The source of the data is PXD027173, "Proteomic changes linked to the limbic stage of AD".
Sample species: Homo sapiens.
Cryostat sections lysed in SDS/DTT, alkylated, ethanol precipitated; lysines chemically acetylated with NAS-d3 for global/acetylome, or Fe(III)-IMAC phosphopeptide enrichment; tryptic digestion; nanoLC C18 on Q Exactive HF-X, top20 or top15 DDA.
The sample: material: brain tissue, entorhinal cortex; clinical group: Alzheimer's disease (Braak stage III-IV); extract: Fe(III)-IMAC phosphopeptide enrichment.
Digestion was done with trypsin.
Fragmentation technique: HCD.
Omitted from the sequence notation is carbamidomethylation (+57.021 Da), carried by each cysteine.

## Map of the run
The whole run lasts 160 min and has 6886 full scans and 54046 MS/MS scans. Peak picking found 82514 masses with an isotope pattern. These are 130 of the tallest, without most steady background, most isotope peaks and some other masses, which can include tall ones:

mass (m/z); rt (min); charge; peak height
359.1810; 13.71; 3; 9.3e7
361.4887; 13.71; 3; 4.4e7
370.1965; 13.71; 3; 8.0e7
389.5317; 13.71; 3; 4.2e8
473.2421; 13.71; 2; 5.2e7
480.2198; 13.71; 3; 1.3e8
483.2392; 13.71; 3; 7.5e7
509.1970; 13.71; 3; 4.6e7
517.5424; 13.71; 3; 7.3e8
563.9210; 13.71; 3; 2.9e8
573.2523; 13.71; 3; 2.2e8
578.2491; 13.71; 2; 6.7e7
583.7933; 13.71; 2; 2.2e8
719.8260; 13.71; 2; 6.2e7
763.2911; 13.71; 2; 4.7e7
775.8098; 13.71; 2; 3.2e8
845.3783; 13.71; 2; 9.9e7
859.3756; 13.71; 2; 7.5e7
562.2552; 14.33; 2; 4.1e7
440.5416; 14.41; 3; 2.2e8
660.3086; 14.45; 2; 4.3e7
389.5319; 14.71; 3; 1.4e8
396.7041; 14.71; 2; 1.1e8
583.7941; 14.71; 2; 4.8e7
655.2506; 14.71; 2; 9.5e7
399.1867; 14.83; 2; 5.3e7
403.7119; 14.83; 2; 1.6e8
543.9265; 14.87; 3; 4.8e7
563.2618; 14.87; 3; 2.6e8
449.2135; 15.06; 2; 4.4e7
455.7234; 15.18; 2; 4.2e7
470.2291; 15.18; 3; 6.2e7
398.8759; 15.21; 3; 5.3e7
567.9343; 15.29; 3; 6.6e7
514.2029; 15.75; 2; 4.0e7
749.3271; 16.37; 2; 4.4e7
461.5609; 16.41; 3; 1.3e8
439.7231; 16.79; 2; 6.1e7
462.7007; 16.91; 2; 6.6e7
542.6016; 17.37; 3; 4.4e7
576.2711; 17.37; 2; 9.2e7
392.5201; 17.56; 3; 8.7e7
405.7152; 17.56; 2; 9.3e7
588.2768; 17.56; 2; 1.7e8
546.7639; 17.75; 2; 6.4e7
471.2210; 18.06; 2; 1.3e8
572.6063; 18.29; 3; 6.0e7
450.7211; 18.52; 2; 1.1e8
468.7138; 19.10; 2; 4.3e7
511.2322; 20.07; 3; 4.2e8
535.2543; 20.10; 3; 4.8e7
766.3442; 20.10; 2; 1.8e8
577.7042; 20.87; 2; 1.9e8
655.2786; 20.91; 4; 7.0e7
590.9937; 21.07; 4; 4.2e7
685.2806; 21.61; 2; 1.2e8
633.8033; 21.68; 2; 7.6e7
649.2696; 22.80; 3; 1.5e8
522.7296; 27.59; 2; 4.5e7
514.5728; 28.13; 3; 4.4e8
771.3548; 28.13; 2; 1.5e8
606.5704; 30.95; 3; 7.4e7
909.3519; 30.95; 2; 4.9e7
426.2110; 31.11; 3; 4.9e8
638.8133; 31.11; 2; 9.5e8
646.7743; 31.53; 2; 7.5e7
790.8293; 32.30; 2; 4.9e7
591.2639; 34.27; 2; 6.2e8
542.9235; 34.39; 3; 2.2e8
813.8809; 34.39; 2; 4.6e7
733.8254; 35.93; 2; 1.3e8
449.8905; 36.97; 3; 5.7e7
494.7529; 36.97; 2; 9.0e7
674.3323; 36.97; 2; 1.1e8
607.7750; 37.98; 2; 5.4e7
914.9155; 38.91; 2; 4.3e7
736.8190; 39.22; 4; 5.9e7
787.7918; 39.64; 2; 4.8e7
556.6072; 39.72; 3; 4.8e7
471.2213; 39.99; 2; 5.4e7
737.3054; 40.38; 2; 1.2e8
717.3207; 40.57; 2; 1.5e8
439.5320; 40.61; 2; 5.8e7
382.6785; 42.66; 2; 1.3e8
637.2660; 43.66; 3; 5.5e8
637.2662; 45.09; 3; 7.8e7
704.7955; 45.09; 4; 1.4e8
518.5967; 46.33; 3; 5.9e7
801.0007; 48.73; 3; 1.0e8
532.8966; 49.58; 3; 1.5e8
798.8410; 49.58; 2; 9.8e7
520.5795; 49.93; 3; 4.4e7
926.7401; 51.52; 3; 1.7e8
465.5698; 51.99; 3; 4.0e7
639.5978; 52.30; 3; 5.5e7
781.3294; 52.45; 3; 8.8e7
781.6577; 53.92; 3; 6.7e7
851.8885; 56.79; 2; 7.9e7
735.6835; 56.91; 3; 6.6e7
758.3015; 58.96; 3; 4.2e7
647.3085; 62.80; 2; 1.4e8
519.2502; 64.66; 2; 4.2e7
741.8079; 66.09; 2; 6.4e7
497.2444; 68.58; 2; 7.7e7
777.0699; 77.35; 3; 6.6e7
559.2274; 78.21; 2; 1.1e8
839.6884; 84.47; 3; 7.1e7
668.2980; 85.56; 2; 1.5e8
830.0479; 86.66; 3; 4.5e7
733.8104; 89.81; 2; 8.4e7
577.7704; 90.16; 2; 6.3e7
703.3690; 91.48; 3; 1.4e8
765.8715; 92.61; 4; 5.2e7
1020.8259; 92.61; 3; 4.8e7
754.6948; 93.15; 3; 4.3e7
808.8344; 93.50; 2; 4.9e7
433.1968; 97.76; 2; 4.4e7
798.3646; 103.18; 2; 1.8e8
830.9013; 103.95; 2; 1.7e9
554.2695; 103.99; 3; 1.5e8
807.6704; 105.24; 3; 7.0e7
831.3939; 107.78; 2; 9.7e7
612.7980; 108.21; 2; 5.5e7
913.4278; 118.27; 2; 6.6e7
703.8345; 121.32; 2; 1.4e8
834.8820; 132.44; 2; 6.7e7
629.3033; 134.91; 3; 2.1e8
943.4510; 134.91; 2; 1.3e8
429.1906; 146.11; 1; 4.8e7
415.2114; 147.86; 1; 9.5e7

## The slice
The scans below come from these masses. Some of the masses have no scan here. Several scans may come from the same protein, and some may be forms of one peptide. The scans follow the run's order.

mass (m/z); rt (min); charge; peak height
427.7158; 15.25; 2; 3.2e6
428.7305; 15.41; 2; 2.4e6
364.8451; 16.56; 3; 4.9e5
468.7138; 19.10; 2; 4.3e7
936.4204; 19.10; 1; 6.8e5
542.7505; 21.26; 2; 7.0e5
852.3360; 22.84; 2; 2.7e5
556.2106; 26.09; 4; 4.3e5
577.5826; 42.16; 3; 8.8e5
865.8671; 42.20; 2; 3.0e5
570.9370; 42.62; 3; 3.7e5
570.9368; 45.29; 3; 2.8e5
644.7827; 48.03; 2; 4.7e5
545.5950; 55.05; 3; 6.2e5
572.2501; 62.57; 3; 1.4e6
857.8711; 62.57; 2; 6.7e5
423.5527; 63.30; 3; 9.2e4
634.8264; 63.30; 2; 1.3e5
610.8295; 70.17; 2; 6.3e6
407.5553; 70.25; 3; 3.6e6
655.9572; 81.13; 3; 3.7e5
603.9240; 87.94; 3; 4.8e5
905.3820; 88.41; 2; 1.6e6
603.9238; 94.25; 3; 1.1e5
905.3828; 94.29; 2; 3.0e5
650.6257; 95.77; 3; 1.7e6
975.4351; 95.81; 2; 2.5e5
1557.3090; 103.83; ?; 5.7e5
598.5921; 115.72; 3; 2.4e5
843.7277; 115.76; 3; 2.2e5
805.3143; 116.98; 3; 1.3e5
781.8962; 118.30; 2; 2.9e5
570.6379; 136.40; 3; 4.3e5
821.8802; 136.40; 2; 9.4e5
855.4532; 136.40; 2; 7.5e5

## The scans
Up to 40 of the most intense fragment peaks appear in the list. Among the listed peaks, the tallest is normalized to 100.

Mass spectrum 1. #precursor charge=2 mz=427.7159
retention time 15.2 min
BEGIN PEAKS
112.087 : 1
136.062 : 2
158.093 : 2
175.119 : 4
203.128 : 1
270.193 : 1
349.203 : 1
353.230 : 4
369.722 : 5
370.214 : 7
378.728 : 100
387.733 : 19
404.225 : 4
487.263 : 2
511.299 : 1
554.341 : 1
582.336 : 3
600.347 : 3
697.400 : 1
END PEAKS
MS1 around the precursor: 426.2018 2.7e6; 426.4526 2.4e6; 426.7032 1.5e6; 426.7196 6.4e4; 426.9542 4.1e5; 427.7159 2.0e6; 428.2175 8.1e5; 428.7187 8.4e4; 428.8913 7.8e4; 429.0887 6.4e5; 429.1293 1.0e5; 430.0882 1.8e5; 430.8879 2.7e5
Fragment ions:
175.119	y1
404.225	y4
270.193	b2
158.093	y1-NH3
487.263	y5-H3PO4
600.347	y6-H3PO4
353.230	b3-H3PO4
511.299	b5-H3PO4
582.336	b6-H3PO4
378.728	prec-H3PO4^2
112.087	R-NH3 immonium
Likeliest peptide: RIT(ph)SAAR 0.98
Protein: Glial fibrillary acidic protein (GFAP, P14136)

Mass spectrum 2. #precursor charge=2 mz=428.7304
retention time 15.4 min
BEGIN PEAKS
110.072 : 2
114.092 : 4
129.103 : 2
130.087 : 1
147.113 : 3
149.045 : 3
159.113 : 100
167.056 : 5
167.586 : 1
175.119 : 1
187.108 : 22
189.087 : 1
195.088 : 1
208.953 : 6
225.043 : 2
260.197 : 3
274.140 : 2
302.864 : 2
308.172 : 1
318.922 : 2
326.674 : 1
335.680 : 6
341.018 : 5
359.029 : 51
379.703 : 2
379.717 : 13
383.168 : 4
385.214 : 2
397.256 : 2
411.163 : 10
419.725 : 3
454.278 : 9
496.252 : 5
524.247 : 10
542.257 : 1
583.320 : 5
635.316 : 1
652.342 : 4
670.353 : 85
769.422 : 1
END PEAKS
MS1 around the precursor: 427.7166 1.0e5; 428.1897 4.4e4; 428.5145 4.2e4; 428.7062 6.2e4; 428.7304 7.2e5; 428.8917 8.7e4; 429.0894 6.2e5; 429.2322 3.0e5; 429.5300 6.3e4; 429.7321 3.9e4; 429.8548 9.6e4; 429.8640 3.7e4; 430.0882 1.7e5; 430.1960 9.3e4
Fragment ions:
147.113	y1
260.197	y2
397.256	y3
454.278	y4
583.320	y5
670.353	y6
335.680	y6^2
769.422	y7
385.214	y7^2
187.108	b2
274.140	b3
129.103	y1-H2O
130.087	y1-NH3
652.342	y6-H2O
326.674	y6-H2O^2
159.113	a2
419.725	prec-H2O^2
195.088	internal GH
308.172	internal GHL
411.163	internal SEGH
110.072	H immonium
Likeliest peptide: SVSEGHLK 0.99
Protein: Glial fibrillary acidic protein (GFAP, P14136)

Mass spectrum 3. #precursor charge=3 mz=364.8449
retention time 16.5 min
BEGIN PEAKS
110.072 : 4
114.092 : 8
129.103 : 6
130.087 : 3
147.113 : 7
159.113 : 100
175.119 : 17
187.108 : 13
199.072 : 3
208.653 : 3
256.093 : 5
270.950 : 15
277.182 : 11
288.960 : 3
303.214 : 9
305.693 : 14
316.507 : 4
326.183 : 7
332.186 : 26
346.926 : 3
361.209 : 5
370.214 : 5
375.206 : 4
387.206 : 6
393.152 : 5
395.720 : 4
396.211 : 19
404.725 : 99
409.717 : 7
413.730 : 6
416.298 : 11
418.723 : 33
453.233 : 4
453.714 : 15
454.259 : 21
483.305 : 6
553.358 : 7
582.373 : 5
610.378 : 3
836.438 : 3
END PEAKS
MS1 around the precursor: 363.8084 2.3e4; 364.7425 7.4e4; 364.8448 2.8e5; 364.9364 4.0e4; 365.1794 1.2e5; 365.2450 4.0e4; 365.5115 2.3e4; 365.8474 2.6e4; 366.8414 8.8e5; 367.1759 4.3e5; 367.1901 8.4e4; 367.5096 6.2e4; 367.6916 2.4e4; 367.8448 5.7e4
Fragment ions:
175.119	y1
303.214	y2
416.298	y3
208.653	y3^2
553.358	y4
277.182	y4^2
610.378	y5
305.693	y5^2
370.214	y6^2
453.714	y7^2
187.108	b2
361.209	y6-H2O^2
404.725	y7-H3PO4^2
454.259	y8-H3PO4^2
159.113	a2
332.186	prec-H3PO4^3
110.072	H immonium
Likeliest peptide: SVS(ph)EGHLKR 0.99
Protein: Glial fibrillary acidic protein (GFAP, P14136)

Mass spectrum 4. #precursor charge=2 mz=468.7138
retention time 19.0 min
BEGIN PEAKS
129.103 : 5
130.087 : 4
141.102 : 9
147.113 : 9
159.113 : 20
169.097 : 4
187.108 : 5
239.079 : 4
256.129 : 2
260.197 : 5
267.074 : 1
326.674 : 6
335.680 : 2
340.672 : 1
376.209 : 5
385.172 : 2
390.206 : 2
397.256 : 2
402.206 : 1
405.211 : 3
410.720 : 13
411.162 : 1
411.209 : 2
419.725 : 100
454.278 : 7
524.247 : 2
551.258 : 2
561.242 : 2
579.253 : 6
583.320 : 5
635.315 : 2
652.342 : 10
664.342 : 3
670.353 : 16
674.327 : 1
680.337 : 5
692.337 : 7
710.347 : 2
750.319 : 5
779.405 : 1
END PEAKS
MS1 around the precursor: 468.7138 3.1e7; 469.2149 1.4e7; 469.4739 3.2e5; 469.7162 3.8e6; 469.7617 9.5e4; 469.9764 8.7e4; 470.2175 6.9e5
Compared with scan 2, the neutral mass is about 79.97 Da heavier. Recurring here: scan 2's b2, y1, y2, y3, y4 and y5. Shifted by that mass: that scan's y6 to 750.319.
Fragment ions:
147.113	y1
260.197	y2
397.256	y3
454.278	y4
583.320	y5
750.319	y6
187.108	b2
129.103	y1-H2O
130.087	y1-NH3
652.342	y6-H3PO4
326.674	y6-H3PO4^2
376.209	y7-H3PO4^2
169.097	b2-H2O
256.129	b3-H3PO4
385.172	b4-H3PO4
579.253	b6-H3PO4
692.337	b7-H3PO4
159.113	a2
419.725	prec-H3PO4^2
239.079	internal VS(ph)-CO
267.074	internal VS(ph)
Likeliest peptide: SVS(ph)EGHLK 0.85; or S(ph)VSEGHLK 0.15
The site of the modification is ambiguous.
Protein: Glial fibrillary acidic protein (GFAP, P14136)

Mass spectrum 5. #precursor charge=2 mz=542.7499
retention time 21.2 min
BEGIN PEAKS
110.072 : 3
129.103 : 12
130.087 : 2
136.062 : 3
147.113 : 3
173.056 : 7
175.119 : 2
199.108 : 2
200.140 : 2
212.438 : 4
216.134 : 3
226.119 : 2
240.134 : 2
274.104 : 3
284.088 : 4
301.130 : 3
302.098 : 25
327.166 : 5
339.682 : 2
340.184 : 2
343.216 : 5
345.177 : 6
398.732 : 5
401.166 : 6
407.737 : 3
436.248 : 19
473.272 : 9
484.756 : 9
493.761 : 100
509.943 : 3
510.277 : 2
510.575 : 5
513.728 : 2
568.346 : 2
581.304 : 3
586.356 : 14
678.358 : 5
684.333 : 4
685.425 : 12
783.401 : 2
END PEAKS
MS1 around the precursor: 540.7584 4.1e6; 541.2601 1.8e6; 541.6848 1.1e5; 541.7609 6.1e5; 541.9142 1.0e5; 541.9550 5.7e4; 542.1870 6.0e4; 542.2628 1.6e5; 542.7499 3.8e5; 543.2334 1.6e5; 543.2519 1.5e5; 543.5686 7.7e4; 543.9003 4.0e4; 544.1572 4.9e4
Fragment ions:
147.113	y1
684.333	y5
783.401	y6
173.056	b2
302.098	b3
401.166	b4
129.103	y1-H2O
130.087	y1-NH3
216.134	y2-H3PO4
345.177	y3-H3PO4
473.272	y4-H3PO4
586.356	y5-H3PO4
685.425	y6-H3PO4
343.216	y6-H3PO4^2
407.737	y7-H3PO4^2
436.248	y8-H3PO4^2
284.088	b3-H2O
274.104	a3
493.761	prec-H3PO4^2
Likeliest peptide: DGEVIKES(ph)K 0.99
Protein: Glial fibrillary acidic protein (GFAP, P14136)

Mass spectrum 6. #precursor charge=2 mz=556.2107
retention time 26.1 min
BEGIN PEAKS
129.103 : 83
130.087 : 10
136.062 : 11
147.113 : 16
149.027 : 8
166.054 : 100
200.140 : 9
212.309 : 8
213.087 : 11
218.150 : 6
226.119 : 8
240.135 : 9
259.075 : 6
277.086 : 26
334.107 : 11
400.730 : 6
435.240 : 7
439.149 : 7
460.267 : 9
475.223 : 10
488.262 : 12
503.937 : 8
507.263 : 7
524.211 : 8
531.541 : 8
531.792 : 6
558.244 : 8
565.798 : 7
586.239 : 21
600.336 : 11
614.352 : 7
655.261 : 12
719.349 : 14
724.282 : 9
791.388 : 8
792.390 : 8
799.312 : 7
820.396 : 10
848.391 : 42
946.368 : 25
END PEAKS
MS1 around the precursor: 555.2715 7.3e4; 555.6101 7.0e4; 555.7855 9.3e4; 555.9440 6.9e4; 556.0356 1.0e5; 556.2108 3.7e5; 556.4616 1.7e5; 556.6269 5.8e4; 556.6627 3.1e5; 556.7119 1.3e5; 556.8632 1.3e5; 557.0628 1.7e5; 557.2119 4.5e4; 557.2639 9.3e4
Fragment ions:
166.054	y1
439.149	y4
586.239	b4
946.368	b8
277.086	y2-H2O
334.107	y3-H2O
488.262	b4-H3PO4
655.261	b5-H2O
719.349	b7-H3PO4
799.312	b7-H2O
848.391	b8-H3PO4
558.244	a4
524.211	prec-CH4SO^2
Likeliest peptide: RS(ph)YVSSGEM(ox) 0.98
Protein: Glial fibrillary acidic protein (GFAP, P14136)

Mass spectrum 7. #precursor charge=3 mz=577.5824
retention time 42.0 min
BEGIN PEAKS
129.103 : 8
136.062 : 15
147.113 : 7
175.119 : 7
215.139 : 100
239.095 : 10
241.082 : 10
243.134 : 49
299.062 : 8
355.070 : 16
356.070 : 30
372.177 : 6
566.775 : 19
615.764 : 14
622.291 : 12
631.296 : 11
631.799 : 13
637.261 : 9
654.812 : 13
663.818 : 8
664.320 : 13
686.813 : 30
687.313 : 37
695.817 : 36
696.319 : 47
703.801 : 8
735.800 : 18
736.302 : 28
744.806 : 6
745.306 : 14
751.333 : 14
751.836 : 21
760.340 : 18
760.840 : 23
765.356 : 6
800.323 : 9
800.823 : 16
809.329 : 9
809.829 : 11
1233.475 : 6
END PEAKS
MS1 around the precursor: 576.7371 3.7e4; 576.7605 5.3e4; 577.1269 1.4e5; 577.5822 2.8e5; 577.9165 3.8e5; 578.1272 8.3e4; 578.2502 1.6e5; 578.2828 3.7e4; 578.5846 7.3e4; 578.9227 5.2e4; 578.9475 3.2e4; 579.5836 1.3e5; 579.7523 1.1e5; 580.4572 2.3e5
Fragment ions:
175.119	y1
637.261	y5
765.356	y6
615.764	y10^2
744.806	y12^2
809.329	y13^2
243.134	b2
372.177	b3
566.775	y10-H3PO4^2
631.296	y11-H3PO4^2
695.817	y12-H3PO4^2
735.800	y12-H2O^2
760.340	y13-H3PO4^2
800.323	y13-H2O^2
215.139	a2
631.799	y11-H3PO4^2 isotope
696.319	y12-H3PO4^2 isotope
736.302	y12-H2O^2 isotope
760.840	y13-H3PO4^2 isotope
800.823	y13-H2O^2 isotope
809.829	y13^2 isotope
Likeliest peptide: LEEEGQS(ph)LKDEM(ox)AR 0.99
Protein: Glial fibrillary acidic protein (GFAP, P14136)

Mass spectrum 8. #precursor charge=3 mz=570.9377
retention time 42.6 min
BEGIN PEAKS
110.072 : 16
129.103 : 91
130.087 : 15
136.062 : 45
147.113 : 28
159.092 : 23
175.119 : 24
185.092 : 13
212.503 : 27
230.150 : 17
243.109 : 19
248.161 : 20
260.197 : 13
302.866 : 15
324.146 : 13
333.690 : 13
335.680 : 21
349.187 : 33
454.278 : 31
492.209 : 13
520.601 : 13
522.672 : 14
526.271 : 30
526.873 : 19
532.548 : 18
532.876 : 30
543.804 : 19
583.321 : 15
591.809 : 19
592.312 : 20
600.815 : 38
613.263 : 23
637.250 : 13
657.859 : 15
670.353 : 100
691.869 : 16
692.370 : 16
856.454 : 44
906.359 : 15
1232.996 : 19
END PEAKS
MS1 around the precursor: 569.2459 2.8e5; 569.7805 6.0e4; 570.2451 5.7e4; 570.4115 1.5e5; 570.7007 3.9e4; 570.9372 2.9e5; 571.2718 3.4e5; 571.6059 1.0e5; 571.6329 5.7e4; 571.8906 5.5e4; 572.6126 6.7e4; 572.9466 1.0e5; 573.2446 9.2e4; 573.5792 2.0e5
Compared with scan 4, this peptide measures about 774.38 Da heavier. Recurring here: scan 4's y1, y2, y4 and y5.
Fragment ions:
147.113	y1
260.197	y2
454.278	y4
583.321	y5
670.353	y6
335.680	y6^2
856.454	y8
600.815	y11^2
129.103	y1-H2O
130.087	y1-NH3
591.809	y11-H2O^2
691.869	y13-H3PO4^2
110.072	H immonium
592.312	y11-H2O^2 isotope
692.370	y13-H3PO4^2 isotope
Likeliest peptide: ETS(ph)LDTKSVSEGHLK 0.75; or ETSLDT(ph)KSVSEGHLK 0.15; or ET(ph)SLDTKSVSEGHLK 0.05
The site of the modification is ambiguous.
Protein: Glial fibrillary acidic protein (GFAP, P14136)

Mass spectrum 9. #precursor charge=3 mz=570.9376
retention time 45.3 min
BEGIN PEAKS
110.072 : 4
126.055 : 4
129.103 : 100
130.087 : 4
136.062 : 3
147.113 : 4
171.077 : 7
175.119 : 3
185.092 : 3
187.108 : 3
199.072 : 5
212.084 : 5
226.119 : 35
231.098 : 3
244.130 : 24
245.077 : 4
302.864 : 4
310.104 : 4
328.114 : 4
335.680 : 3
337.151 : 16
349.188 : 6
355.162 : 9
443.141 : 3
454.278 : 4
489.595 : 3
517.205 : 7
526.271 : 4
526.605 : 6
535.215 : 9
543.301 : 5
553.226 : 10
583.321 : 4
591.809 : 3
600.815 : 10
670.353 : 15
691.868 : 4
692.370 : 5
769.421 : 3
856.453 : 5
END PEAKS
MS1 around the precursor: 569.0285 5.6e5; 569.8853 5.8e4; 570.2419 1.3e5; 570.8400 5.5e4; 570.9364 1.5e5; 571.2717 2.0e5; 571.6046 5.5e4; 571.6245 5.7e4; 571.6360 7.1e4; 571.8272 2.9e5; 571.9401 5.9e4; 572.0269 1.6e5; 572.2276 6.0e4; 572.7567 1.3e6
Relative to scan 4, the neutral mass is about 774.38 Da heavier. The peaks in common include scan 4's y1, y4 and y5.
Fragment ions:
147.113	y1
454.278	y4
583.321	y5
670.353	y6
335.680	y6^2
769.421	y7
856.453	y8
543.301	y10^2
600.815	y11^2
231.098	b2
129.103	y1-H2O
130.087	y1-NH3
591.809	y11-H2O^2
691.868	y13-H3PO4^2
110.072	H immonium
692.370	y13-H3PO4^2 isotope
Likeliest peptide: ETS(ph)LDTKSVSEGHLK 0.95
Protein: Glial fibrillary acidic protein (GFAP, P14136)

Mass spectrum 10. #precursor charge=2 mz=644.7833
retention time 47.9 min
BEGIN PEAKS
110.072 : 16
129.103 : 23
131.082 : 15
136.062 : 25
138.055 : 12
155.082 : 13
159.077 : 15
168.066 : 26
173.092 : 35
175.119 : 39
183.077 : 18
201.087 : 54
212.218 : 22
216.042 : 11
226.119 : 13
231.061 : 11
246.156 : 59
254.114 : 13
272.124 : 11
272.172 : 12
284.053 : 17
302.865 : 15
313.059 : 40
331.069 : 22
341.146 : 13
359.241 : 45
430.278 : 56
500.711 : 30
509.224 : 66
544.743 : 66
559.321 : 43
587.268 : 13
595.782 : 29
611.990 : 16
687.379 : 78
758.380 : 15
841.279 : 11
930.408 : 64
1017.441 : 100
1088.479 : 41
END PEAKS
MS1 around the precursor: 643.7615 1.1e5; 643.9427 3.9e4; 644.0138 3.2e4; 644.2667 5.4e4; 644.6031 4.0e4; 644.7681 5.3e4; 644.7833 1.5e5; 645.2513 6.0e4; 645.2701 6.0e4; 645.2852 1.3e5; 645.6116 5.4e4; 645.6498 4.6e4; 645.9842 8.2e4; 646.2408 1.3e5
Fragment ions:
175.119	y1
246.156	y2
359.241	y3
430.278	y4
559.321	y5
687.379	y6
930.408	y7
1017.441	y8
509.224	y8^2
1088.479	y9
544.743	y9^2
201.087	b2
272.124	b3
500.711	y8-NH3^2
183.077	b2-H2O
254.114	b3-H2O
341.146	b4-H2O
841.279	b7-H2O
173.092	a2
131.082	internal AS-CO
159.077	internal AS
313.059	internal SY(ph)-H2O
331.069	internal SY(ph)
216.042	Y(ph) immonium
Likeliest peptide: EAASY(ph)QEALAR 0.99
Protein: Glial fibrillary acidic protein (GFAP, P14136)

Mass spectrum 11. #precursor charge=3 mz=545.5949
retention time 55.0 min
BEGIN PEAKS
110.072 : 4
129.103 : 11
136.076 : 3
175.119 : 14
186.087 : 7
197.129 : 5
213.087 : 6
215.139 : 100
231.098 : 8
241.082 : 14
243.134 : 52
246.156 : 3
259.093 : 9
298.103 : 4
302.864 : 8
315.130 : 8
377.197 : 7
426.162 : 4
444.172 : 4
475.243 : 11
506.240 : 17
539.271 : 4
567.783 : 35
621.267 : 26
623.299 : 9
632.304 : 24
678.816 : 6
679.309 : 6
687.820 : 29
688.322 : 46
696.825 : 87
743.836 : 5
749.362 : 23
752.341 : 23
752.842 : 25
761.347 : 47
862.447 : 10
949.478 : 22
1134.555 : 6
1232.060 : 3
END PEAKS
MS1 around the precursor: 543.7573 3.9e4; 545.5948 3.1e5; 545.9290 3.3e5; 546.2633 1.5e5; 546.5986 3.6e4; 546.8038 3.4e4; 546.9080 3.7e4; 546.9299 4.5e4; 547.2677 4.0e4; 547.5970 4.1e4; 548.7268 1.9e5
Relative to scan 7, the neutral mass is about 95.96 Da lighter. The peaks in common include scan 7's b2 and y1. Shifted by that mass, divided by the ion's charge: scan 7's y10^2 to 567.783, y12^2 to 696.825, y13^2 to 761.347.
Fragment ions:
175.119	y1
246.156	y2
377.197	y3
506.240	y4
621.267	y5
749.362	y6
862.447	y7
949.478	y8
475.243	y8^2
539.271	y9^2
1134.555	y10
567.783	y10^2
632.304	y11^2
696.825	y12^2
761.347	y13^2
243.134	b2
623.299	y11-H2O^2
687.820	y12-H2O^2
752.341	y13-H2O^2
215.139	a2
186.087	internal GQ
231.098	internal EE-CO
241.082	internal EE-H2O
259.093	internal EE
315.130	internal EGQ
444.172	internal EEGQ
688.322	y12-H2O^2 isotope
752.842	y13-H2O^2 isotope
Likeliest peptide: LEEEGQSLKDEMAR 0.99
Protein: Glial fibrillary acidic protein (GFAP, P14136)

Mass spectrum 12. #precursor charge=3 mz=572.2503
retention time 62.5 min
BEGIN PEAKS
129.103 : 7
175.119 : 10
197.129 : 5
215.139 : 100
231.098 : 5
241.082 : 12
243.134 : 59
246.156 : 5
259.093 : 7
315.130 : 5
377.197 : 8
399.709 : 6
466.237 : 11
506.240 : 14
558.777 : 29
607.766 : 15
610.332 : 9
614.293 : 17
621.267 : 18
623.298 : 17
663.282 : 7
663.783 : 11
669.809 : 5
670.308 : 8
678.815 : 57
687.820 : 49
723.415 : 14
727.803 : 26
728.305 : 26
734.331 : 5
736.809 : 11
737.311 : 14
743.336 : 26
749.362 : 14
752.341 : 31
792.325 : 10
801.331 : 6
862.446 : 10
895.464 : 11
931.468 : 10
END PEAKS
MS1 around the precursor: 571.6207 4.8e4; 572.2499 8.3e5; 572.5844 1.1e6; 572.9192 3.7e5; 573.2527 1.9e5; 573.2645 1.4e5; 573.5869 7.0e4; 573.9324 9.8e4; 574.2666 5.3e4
Relative to scan 7, the neutral mass is about 16.00 Da lighter. Shared peaks include scan 7's b2 and y1. Shifted by that mass, divided by the ion's charge: scan 7's y5 to 621.267, y6 to 749.362, y10^2 to 607.766, y12^2 to 736.809, y13^2 to 801.331.
Fragment ions:
175.119	y1
246.156	y2
377.197	y3
506.240	y4
621.267	y5
749.362	y6
862.446	y7
607.766	y10^2
736.809	y12^2
801.331	y13^2
243.134	b2
931.468	y8-H3PO4
466.237	y8-H3PO4^2
558.777	y10-H3PO4^2
623.298	y11-H3PO4^2
663.282	y11-H2O^2
687.820	y12-H3PO4^2
727.803	y12-H2O^2
752.341	y13-H3PO4^2
792.325	y13-H2O^2
215.139	a2
231.098	internal EE-CO
241.082	internal EE-H2O
259.093	internal EE
315.130	internal EGQ
663.783	y11-H2O^2 isotope
728.305	y12-H2O^2 isotope
737.311	y12^2 isotope
Likeliest peptide: LEEEGQS(ph)LKDEMAR 0.99
Protein: Glial fibrillary acidic protein (GFAP, P14136)

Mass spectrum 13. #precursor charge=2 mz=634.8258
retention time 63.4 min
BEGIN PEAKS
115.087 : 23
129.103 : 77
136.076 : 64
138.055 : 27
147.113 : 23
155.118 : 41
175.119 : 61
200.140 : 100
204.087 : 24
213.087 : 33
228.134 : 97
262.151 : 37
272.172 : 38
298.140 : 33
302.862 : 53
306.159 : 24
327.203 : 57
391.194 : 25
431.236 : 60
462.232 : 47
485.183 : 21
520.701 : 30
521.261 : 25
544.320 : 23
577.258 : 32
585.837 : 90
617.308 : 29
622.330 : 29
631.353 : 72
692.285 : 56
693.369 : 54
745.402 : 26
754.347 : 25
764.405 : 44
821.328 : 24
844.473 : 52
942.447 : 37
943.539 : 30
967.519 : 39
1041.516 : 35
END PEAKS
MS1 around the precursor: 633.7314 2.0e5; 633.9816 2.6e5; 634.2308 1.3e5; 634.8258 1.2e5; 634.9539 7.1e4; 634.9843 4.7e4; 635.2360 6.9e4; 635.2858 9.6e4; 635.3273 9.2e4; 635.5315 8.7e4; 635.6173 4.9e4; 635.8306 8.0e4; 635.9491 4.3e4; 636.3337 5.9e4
Fragment ions:
175.119	y1
306.159	y2
942.447	y7
1041.516	y8
521.261	y8^2
228.134	b2
327.203	b3
617.308	y5-H3PO4
745.402	y6-H3PO4
844.473	y7-H3PO4
943.539	y8-H3PO4
200.140	a2
585.837	prec-H3PO4^2
Likeliest peptide: NIVVKT(ph)VEMR 0.99
Protein: Glial fibrillary acidic protein (GFAP, P14136)

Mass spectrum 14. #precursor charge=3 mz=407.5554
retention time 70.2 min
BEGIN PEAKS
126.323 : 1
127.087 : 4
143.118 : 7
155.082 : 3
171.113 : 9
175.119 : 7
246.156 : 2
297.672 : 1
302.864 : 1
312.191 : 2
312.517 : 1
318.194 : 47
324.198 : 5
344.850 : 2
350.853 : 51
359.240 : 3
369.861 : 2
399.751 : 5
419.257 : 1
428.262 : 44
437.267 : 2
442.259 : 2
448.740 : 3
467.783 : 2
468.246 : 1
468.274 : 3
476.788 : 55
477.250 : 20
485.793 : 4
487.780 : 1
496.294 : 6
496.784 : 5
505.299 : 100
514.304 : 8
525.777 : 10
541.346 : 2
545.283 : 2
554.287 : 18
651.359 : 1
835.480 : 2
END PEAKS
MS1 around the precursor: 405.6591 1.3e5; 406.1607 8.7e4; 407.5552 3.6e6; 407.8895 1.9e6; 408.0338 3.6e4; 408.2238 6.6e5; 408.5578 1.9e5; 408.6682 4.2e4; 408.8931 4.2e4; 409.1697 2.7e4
Fragment ions:
175.119	y1
246.156	y2
359.240	y3
448.740	y7^2
477.250	y8^2
525.777	y9^2
350.853	y9^3
554.287	y10^2
369.861	y10^3
171.113	b2
428.262	y4-H3PO4
541.346	y5-H3PO4
399.751	y7-H3PO4^2
468.246	y8-H2O^2
476.788	y9-H3PO4^2
505.299	y10-H3PO4^2
545.283	y10-H2O^2
143.118	a2
127.087	internal GP-CO
155.082	internal GP
Likeliest peptide: LGPGTRLS(ph)LAR 0.50; or LGPGT(ph)RLSLAR 0.50
The site of the modification is ambiguous.
Protein: Glial fibrillary acidic protein (GFAP, P14136)

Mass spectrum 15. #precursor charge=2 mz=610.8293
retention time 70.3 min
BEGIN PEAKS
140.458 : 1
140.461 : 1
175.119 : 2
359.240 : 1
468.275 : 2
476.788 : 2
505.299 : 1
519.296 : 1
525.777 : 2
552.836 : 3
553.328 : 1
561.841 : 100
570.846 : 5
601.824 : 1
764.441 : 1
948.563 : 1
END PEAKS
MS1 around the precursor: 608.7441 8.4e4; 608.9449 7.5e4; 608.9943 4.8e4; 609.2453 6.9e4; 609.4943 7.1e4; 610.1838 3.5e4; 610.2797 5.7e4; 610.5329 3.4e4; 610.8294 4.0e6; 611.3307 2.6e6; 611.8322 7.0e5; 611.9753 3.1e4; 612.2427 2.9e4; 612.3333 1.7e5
Fragment ions:
175.119	y1
359.240	y3
525.777	y9^2
476.788	y9-H3PO4^2
505.299	y10-H3PO4^2
764.441	b8-H3PO4
948.563	b10-H3PO4
561.841	prec-H3PO4^2
601.824	prec-H2O^2
Likeliest peptide: LGPGTRLS(ph)LAR 0.65; or LGPGT(ph)RLSLAR 0.25
The site of the modification is ambiguous.
Protein: Glial fibrillary acidic protein (GFAP, P14136)

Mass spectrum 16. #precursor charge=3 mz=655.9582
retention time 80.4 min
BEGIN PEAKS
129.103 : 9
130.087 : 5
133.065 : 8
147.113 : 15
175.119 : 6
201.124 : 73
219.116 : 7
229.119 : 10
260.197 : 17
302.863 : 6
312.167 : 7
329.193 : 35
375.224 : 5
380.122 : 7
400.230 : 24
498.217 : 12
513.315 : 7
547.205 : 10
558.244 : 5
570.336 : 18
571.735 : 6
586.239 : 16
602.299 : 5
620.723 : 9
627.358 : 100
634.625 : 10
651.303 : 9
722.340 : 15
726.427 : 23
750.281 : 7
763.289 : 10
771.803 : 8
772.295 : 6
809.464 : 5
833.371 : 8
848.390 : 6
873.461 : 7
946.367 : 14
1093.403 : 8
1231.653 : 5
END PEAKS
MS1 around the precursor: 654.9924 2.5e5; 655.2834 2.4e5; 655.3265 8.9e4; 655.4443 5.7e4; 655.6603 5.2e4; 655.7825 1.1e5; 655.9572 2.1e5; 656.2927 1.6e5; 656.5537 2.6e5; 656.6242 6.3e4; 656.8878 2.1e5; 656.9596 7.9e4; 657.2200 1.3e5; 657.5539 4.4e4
Fragment ions:
175.119	y1
329.193	y3
400.230	y4
513.315	y5
570.336	y6
627.358	y7
726.427	y8
873.461	y9
586.239	b4
946.367	b8
1093.403	b9
547.205	b9^2
620.723	b10^2
312.167	y3-NH3
809.464	y9-CH4SO
848.390	b8-H3PO4
498.217	b9-H3PO4^2
571.735	b10-H3PO4^2
558.244	a4
634.625	prec-CH4SO^3
Likeliest peptide: RS(ph)YVSSGEM(ox)M(ox)VGGLAPGR 0.85; or RSYVS(ph)SGEM(ox)M(ox)VGGLAPGR 0.05; or RSYVSS(ph)GEM(ox)M(ox)VGGLAPGR 0.05
The site of the modification is ambiguous.
Protein: Glial fibrillary acidic protein (GFAP, P14136)

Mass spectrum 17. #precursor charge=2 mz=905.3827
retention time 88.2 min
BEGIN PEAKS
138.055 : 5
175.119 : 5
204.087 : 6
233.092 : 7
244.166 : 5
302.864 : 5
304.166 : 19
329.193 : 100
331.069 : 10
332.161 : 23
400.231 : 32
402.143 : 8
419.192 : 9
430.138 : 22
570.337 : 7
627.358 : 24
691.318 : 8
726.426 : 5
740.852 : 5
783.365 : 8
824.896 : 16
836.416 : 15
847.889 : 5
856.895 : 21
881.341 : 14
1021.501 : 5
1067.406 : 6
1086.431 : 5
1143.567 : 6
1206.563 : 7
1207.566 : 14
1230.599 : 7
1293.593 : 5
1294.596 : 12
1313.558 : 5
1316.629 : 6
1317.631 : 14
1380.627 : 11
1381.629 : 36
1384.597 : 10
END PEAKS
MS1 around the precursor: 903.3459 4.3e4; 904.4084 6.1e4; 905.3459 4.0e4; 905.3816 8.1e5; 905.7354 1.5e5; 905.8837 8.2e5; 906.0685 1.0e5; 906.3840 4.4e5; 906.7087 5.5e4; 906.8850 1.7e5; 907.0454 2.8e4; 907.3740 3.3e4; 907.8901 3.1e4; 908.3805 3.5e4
Relative to scan 16, this peptide measures about 156.10 Da lighter. Recurring here: scan 16's y1, y3, y4, y6, y7 and y8. Shifted by that mass: that scan's b4 to 430.138 (b3 here).
Fragment ions:
175.119	y1
329.193	y3
400.231	y4
570.337	y6
627.358	y7
726.426	y8
1206.563	y12
1293.593	y13
1380.627	y14
331.069	b2
430.138	b3
1316.629	y14-CH4SO
233.092	b2-H3PO4
332.161	b3-H3PO4
419.192	b4-H3PO4
402.143	a3
Likeliest peptide: S(ph)YVSSGEM(ox)M(ox)VGGLAPGR 0.99
Protein: Glial fibrillary acidic protein (GFAP, P14136)

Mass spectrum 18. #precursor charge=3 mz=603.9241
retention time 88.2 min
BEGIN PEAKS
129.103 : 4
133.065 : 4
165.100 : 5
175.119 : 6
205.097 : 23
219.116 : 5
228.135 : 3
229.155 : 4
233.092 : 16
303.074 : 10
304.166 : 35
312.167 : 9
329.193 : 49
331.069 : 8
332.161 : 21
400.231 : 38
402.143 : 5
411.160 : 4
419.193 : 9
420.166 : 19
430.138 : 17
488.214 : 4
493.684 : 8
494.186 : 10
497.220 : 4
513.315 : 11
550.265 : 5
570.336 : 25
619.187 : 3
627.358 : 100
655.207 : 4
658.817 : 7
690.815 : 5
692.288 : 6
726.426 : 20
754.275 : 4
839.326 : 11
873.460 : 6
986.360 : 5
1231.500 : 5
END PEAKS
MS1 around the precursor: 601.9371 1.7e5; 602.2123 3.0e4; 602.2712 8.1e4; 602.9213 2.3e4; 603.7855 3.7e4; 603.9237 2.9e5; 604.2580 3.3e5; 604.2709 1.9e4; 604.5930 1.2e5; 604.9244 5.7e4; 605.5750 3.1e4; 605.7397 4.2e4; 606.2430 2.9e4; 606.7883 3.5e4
Same neutral mass as scan 17, in a different charge state and at about the same time. Shared peaks include scan 17's b2, b3, y1, y3, y4, y6, y7 and y8.
Fragment ions:
175.119	y1
329.193	y3
165.100	y3^2
400.231	y4
513.315	y5
570.336	y6
627.358	y7
726.426	y8
873.460	y9
690.815	y14^2
331.069	b2
430.138	b3
312.167	y3-NH3
658.817	y14-CH4SO^2
233.092	b2-H3PO4
332.161	b3-H3PO4
419.193	b4-H3PO4
692.288	b7-H3PO4
839.326	b8-H3PO4
986.360	b9-H3PO4
303.074	a2
402.143	a3
228.135	internal GGL
Likeliest peptide: S(ph)YVSSGEM(ox)M(ox)VGGLAPGR 0.99
Protein: Glial fibrillary acidic protein (GFAP, P14136)

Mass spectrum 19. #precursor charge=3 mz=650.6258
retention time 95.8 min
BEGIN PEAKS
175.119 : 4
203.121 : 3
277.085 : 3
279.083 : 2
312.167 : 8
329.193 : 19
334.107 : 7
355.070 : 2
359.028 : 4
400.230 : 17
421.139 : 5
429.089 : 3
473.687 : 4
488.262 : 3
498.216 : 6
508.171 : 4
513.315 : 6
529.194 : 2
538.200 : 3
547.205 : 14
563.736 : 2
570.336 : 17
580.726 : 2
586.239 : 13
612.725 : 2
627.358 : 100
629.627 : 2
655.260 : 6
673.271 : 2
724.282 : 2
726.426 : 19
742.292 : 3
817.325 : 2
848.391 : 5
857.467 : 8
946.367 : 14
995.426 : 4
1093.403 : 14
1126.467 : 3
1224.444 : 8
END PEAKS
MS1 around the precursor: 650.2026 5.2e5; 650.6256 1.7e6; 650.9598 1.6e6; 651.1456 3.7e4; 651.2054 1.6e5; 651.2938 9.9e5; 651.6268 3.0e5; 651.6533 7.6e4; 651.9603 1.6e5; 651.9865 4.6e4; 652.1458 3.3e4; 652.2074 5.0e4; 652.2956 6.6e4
Against scan 16, this peptide measures about 16.00 Da lighter. Recurring here: scan 16's b9^2, y1, y3, y4, y5, y6, y7 and y8. Shifted by that mass, divided by the ion's charge: that scan's b10^2 to 612.725, y9 to 857.467.
Fragment ions:
175.119	y1
329.193	y3
400.230	y4
513.315	y5
570.336	y6
627.358	y7
726.426	y8
857.467	y9
586.239	b4
673.271	b5
817.325	b7
946.367	b8
473.687	b8^2
1093.403	b9
547.205	b9^2
1224.444	b10
612.725	b10^2
312.167	y3-NH3
488.262	b4-H3PO4
655.260	b5-H2O
742.292	b6-H2O
848.391	b8-H3PO4
995.426	b9-H3PO4
498.216	b9-H3PO4^2
538.200	b9-H2O^2
1126.467	b10-H3PO4
563.736	b10-H3PO4^2
277.085	internal EM(ox)
279.083	internal M(ox)M
334.107	internal GEM(ox)
421.139	internal SGEM(ox)
Likeliest peptide: RS(ph)YVSSGEM(ox)MVGGLAPGR 0.99
Protein: Glial fibrillary acidic protein (GFAP, P14136)

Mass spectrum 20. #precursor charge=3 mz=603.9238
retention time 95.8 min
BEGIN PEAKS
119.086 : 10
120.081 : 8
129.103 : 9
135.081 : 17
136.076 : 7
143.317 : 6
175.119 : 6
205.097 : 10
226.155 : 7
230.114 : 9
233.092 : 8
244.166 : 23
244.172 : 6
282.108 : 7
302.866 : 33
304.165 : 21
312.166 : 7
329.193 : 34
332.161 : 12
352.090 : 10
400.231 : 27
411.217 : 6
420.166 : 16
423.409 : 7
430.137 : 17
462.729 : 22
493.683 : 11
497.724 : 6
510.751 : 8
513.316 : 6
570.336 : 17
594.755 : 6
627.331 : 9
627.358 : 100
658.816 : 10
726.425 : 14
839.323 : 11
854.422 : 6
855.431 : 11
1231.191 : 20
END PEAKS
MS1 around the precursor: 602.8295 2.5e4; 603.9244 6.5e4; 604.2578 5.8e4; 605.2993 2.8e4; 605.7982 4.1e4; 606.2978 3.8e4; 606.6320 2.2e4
Same precursor as scan 18, but 8 min later. Shared peaks include scan 18's b3, y1, y3, y4, y5, y6, y7 and y8.
Fragment ions:
175.119	y1
329.193	y3
400.231	y4
513.316	y5
570.336	y6
627.358	y7
726.425	y8
510.751	y10^2
430.137	b3
312.166	y3-NH3
233.092	b2-H3PO4
332.161	b3-H3PO4
839.323	b8-H3PO4
136.076	Y immonium
Likeliest peptide: S(ph)YVSSGEM(ox)M(ox)VGGLAPGR 0.98
Protein: Glial fibrillary acidic protein (GFAP, P14136)

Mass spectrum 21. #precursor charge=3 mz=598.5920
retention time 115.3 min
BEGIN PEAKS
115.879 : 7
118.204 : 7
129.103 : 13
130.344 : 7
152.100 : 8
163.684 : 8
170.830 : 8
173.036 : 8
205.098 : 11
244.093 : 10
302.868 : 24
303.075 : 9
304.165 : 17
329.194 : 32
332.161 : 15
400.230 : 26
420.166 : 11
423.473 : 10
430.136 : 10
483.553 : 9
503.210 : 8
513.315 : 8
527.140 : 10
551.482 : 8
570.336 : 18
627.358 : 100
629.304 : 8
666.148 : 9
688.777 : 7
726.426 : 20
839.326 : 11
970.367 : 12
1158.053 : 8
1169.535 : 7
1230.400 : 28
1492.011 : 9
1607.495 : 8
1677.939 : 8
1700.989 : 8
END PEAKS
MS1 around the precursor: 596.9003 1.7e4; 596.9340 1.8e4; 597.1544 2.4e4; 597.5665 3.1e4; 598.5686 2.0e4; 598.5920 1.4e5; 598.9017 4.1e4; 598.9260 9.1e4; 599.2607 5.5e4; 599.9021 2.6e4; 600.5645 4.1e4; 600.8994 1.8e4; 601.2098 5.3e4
Relative to scan 20, this peptide measures about 16.00 Da lighter. Shared peaks include scan 20's b3, y3, y4, y5, y6, y7 and y8.
Fragment ions:
329.194	y3
400.230	y4
513.315	y5
570.336	y6
627.358	y7
726.426	y8
430.136	b3
332.161	b3-H3PO4
839.326	b8-H3PO4
970.367	b9-H3PO4
303.075	a2
Likeliest peptide: S(ph)YVSSGEM(ox)MVGGLAPGR 0.95
Protein: Glial fibrillary acidic protein (GFAP, P14136)

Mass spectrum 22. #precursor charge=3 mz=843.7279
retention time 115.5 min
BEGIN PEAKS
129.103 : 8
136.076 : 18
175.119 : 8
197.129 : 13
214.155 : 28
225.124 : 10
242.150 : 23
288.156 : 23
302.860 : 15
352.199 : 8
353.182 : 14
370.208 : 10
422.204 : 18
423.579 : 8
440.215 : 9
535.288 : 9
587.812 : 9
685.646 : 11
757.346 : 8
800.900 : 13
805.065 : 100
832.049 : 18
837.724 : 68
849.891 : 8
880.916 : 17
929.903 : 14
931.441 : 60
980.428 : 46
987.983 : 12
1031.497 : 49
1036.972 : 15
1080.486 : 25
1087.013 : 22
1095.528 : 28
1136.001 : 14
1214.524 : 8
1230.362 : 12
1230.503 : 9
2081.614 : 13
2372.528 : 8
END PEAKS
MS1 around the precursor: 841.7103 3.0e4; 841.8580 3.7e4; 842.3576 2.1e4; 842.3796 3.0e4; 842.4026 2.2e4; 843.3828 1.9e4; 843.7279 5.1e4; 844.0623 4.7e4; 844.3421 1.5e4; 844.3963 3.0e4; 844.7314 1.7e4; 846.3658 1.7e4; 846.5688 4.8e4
Fragment ions:
175.119	y1
587.812	y10^2
849.891	y14^2
929.903	y15^2
980.428	y16^2
1036.972	y17^2
1080.486	y18^2
242.150	b2
370.208	b3
800.900	y14-H3PO4^2
880.916	y15-H3PO4^2
931.441	y16-H3PO4^2
987.983	y17-H3PO4^2
1031.497	y18-H3PO4^2
1095.528	y19-H3PO4^2
1136.001	y19-NH3^2
225.124	b2-NH3
352.199	b3-H2O
353.182	b3-NH3
440.215	b4-NH3
214.155	a2
837.724	prec-H2O^3
Likeliest peptide: QLQSLTCDLES(ph)LRGTNESLER 0.55; or QLQSLTCDLESLRGTNES(ph)LER 0.25; or QLQSLTCDLESLRGT(ph)NESLER 0.05
The site of the modification is ambiguous.
Protein: Glial fibrillary acidic protein (GFAP, P14136)

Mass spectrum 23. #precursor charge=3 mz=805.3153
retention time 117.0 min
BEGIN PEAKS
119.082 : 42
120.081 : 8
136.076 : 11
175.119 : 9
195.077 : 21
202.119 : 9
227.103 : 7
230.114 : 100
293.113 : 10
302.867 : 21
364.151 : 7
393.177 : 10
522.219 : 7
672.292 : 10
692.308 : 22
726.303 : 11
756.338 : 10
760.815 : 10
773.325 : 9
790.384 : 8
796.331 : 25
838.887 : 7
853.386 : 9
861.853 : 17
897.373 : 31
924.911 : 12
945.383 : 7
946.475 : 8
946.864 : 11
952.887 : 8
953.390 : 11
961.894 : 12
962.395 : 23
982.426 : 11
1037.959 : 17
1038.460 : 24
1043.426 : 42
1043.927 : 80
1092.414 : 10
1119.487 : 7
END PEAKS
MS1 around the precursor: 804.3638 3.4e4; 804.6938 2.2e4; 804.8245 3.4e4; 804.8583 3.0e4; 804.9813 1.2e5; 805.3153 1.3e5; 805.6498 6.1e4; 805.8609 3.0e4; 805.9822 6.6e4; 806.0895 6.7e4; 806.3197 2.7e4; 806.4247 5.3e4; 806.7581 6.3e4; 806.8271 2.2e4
Fragment ions:
175.119	y1
853.386	y6
982.426	y7
1119.487	y8
726.303	y11^2
1092.414	y17^2
230.114	b2
393.177	b3
522.219	b4
760.815	y12-H3PO4^2
796.331	y13-H3PO4^2
861.853	y14-H3PO4^2
897.373	y15-H3PO4^2
961.894	y16-H3PO4^2
1043.426	y17-H3PO4^2
202.119	a2
293.113	internal YE
364.151	internal YEA
136.076	Y immonium
962.395	y16-H3PO4^2 isotope
1043.927	y17-H3PO4^2 isotope
Likeliest peptide: TQYEAMAS(ph)SNMHEAEEWYR isolated at M+1 0.90; or TQYEAMASS(ph)NMHEAEEWYR isolated at M+1 0.10
The site of the modification is ambiguous.
Protein: Glial fibrillary acidic protein (GFAP, P14136)

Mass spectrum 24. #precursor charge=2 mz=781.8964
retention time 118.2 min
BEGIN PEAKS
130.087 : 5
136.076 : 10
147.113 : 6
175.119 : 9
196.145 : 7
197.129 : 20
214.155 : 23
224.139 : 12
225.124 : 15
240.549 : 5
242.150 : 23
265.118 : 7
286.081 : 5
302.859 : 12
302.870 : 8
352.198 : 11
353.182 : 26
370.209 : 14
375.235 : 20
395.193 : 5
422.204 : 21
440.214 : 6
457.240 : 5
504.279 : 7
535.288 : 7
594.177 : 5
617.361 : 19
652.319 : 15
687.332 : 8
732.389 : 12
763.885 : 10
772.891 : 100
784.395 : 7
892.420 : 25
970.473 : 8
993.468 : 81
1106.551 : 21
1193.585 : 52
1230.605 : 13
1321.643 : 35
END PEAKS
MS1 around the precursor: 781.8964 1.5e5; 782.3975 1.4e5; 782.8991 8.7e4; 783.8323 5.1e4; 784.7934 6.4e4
Fragment ions:
175.119	y1
375.235	y3
504.279	y4
617.361	y5
732.389	y6
892.420	y7
993.468	y8
1106.551	y9
1193.585	y10
1321.643	y11
242.150	b2
370.209	b3
457.240	b4
652.319	y11-H2O^2
224.139	b2-H2O
225.124	b2-NH3
352.198	b3-H2O
353.182	b3-NH3
440.214	b4-NH3
214.155	a2
772.891	prec-H2O^2
Likeliest peptide: QLQSLTCDLESLR 0.99
Protein: Glial fibrillary acidic protein (GFAP, P14136)

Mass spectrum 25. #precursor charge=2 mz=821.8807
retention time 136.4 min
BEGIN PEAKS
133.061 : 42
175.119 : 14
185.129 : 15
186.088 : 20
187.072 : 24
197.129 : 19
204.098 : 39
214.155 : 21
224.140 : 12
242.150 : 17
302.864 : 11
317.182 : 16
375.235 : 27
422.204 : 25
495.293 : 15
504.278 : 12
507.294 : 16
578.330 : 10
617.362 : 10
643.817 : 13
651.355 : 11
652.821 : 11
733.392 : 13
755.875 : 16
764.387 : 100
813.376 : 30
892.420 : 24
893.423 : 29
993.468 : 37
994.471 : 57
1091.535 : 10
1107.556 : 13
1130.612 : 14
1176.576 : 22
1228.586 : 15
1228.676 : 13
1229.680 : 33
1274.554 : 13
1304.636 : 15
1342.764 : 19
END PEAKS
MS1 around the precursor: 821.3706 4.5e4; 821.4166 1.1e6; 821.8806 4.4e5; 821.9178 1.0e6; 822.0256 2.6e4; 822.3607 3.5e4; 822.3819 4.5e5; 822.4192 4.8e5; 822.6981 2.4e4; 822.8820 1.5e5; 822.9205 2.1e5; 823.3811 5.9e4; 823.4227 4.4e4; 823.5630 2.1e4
Compared with scan 24, this peptide measures about 79.97 Da heavier. Recurring here: that scan's b2, y1, y3, y4, y5, y7 and y8.
Fragment ions:
175.119	y1
375.235	y3
504.278	y4
617.362	y5
892.420	y7
993.468	y8
242.150	b2
224.140	b2-H2O
214.155	a2
Likeliest peptide: QLQS(ph)LTCDLESLR 0.99
Protein: Glial fibrillary acidic protein (GFAP, P14136)

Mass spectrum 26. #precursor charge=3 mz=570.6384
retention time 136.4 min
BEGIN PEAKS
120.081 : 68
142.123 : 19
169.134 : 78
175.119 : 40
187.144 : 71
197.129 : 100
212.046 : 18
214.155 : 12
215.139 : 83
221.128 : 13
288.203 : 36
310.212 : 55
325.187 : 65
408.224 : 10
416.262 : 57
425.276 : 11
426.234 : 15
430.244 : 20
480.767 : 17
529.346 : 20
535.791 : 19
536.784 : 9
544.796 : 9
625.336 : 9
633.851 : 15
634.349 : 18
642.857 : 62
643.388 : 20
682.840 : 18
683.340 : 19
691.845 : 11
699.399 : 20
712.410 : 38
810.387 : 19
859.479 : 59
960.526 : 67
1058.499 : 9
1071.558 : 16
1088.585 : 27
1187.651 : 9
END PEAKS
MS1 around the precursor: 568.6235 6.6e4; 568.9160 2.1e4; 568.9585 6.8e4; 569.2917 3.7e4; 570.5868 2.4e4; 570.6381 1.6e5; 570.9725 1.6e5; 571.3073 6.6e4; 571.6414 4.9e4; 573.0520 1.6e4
Fragment ions:
175.119	y1
288.203	y2
416.262	y3
529.346	y4
643.388	y5
810.387	y6
1058.499	y8
691.845	y11^2
215.139	b2
425.276	b4
712.410	y6-H3PO4
859.479	y7-H3PO4
430.244	y7-H3PO4^2
960.526	y8-H3PO4
480.767	y8-H3PO4^2
1088.585	y9-H3PO4
544.796	y9-H3PO4^2
1187.651	y10-H3PO4
642.857	y11-H3PO4^2
682.840	y11-H2O^2
699.399	y12-H3PO4^2
197.129	b2-H2O
310.212	b3-H2O
187.144	a2
325.187	internal PVQ
426.234	internal PVQT
120.081	F immonium
683.340	y11-H2O^2 isotope
Likeliest peptide: ITIPVQTFS(ph)NLQIR 0.99
Protein: Glial fibrillary acidic protein (GFAP, P14136)

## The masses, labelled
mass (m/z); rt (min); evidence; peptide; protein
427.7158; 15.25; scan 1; RIT(ph)SAAR; GFAP
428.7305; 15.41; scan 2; SVSEGHLK; GFAP
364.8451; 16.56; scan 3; SVS(ph)EGHLKR; GFAP
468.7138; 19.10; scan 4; SVS(ph)EGHLK (site uncertain); GFAP
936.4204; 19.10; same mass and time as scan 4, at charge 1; SVS(ph)EGHLK (site uncertain); GFAP
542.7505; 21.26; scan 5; DGEVIKES(ph)K; GFAP
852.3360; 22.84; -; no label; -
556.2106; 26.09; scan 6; RS(ph)YVSSGEM(ox); GFAP
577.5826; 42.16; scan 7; LEEEGQS(ph)LKDEM(ox)AR; GFAP
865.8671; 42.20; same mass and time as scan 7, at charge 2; LEEEGQS(ph)LKDEM(ox)AR; GFAP
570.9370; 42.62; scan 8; ETS(ph)LDTKSVSEGHLK (site uncertain); GFAP
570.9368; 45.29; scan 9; ETS(ph)LDTKSVSEGHLK; GFAP
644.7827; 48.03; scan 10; EAASY(ph)QEALAR; GFAP
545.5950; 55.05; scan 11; LEEEGQSLKDEMAR; GFAP
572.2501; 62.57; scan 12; LEEEGQS(ph)LKDEMAR; GFAP
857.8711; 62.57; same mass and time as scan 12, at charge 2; LEEEGQS(ph)LKDEMAR; GFAP
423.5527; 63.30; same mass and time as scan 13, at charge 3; NIVVKT(ph)VEMR; GFAP
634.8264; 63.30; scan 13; NIVVKT(ph)VEMR; GFAP
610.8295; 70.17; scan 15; LGPGTRLS(ph)LAR (site uncertain); GFAP
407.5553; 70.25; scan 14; LGPGTRLS(ph)LAR (site uncertain); GFAP
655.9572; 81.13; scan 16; RS(ph)YVSSGEM(ox)M(ox)VGGLAPGR (site uncertain); GFAP
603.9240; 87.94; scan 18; S(ph)YVSSGEM(ox)M(ox)VGGLAPGR; GFAP
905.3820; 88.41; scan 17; S(ph)YVSSGEM(ox)M(ox)VGGLAPGR; GFAP
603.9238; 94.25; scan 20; S(ph)YVSSGEM(ox)M(ox)VGGLAPGR; GFAP
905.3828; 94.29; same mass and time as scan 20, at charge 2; S(ph)YVSSGEM(ox)M(ox)VGGLAPGR; GFAP
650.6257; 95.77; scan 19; RS(ph)YVSSGEM(ox)MVGGLAPGR; GFAP
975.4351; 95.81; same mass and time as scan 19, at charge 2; RS(ph)YVSSGEM(ox)MVGGLAPGR; GFAP
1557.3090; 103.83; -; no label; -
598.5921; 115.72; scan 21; S(ph)YVSSGEM(ox)MVGGLAPGR; GFAP
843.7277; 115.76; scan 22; QLQSLTCDLES(ph)LRGTNESLER (site uncertain); GFAP
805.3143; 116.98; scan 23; TQYEAMAS(ph)SNMHEAEEWYR isolated at M+1 (site uncertain); GFAP
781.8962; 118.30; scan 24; QLQSLTCDLESLR; GFAP
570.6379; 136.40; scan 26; ITIPVQTFS(ph)NLQIR; GFAP
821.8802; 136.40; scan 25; QLQS(ph)LTCDLESLR; GFAP
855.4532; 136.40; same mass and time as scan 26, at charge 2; ITIPVQTFS(ph)NLQIR; GFAP

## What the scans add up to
- Scans 1, 2, 3, 4, 5, 6, 7, 8, 9, 10, 11, 12, 13, 14, 15, 16, 17, 18, 19, 20, 21, 22, 23, 24, 25 and 26: 16 peptides of Glial fibrillary acidic protein (GFAP, P14136). These scans cover residues 5-29, 31-41, 240-258, 288-308, 320-344 and 377-425 of its 432 residues.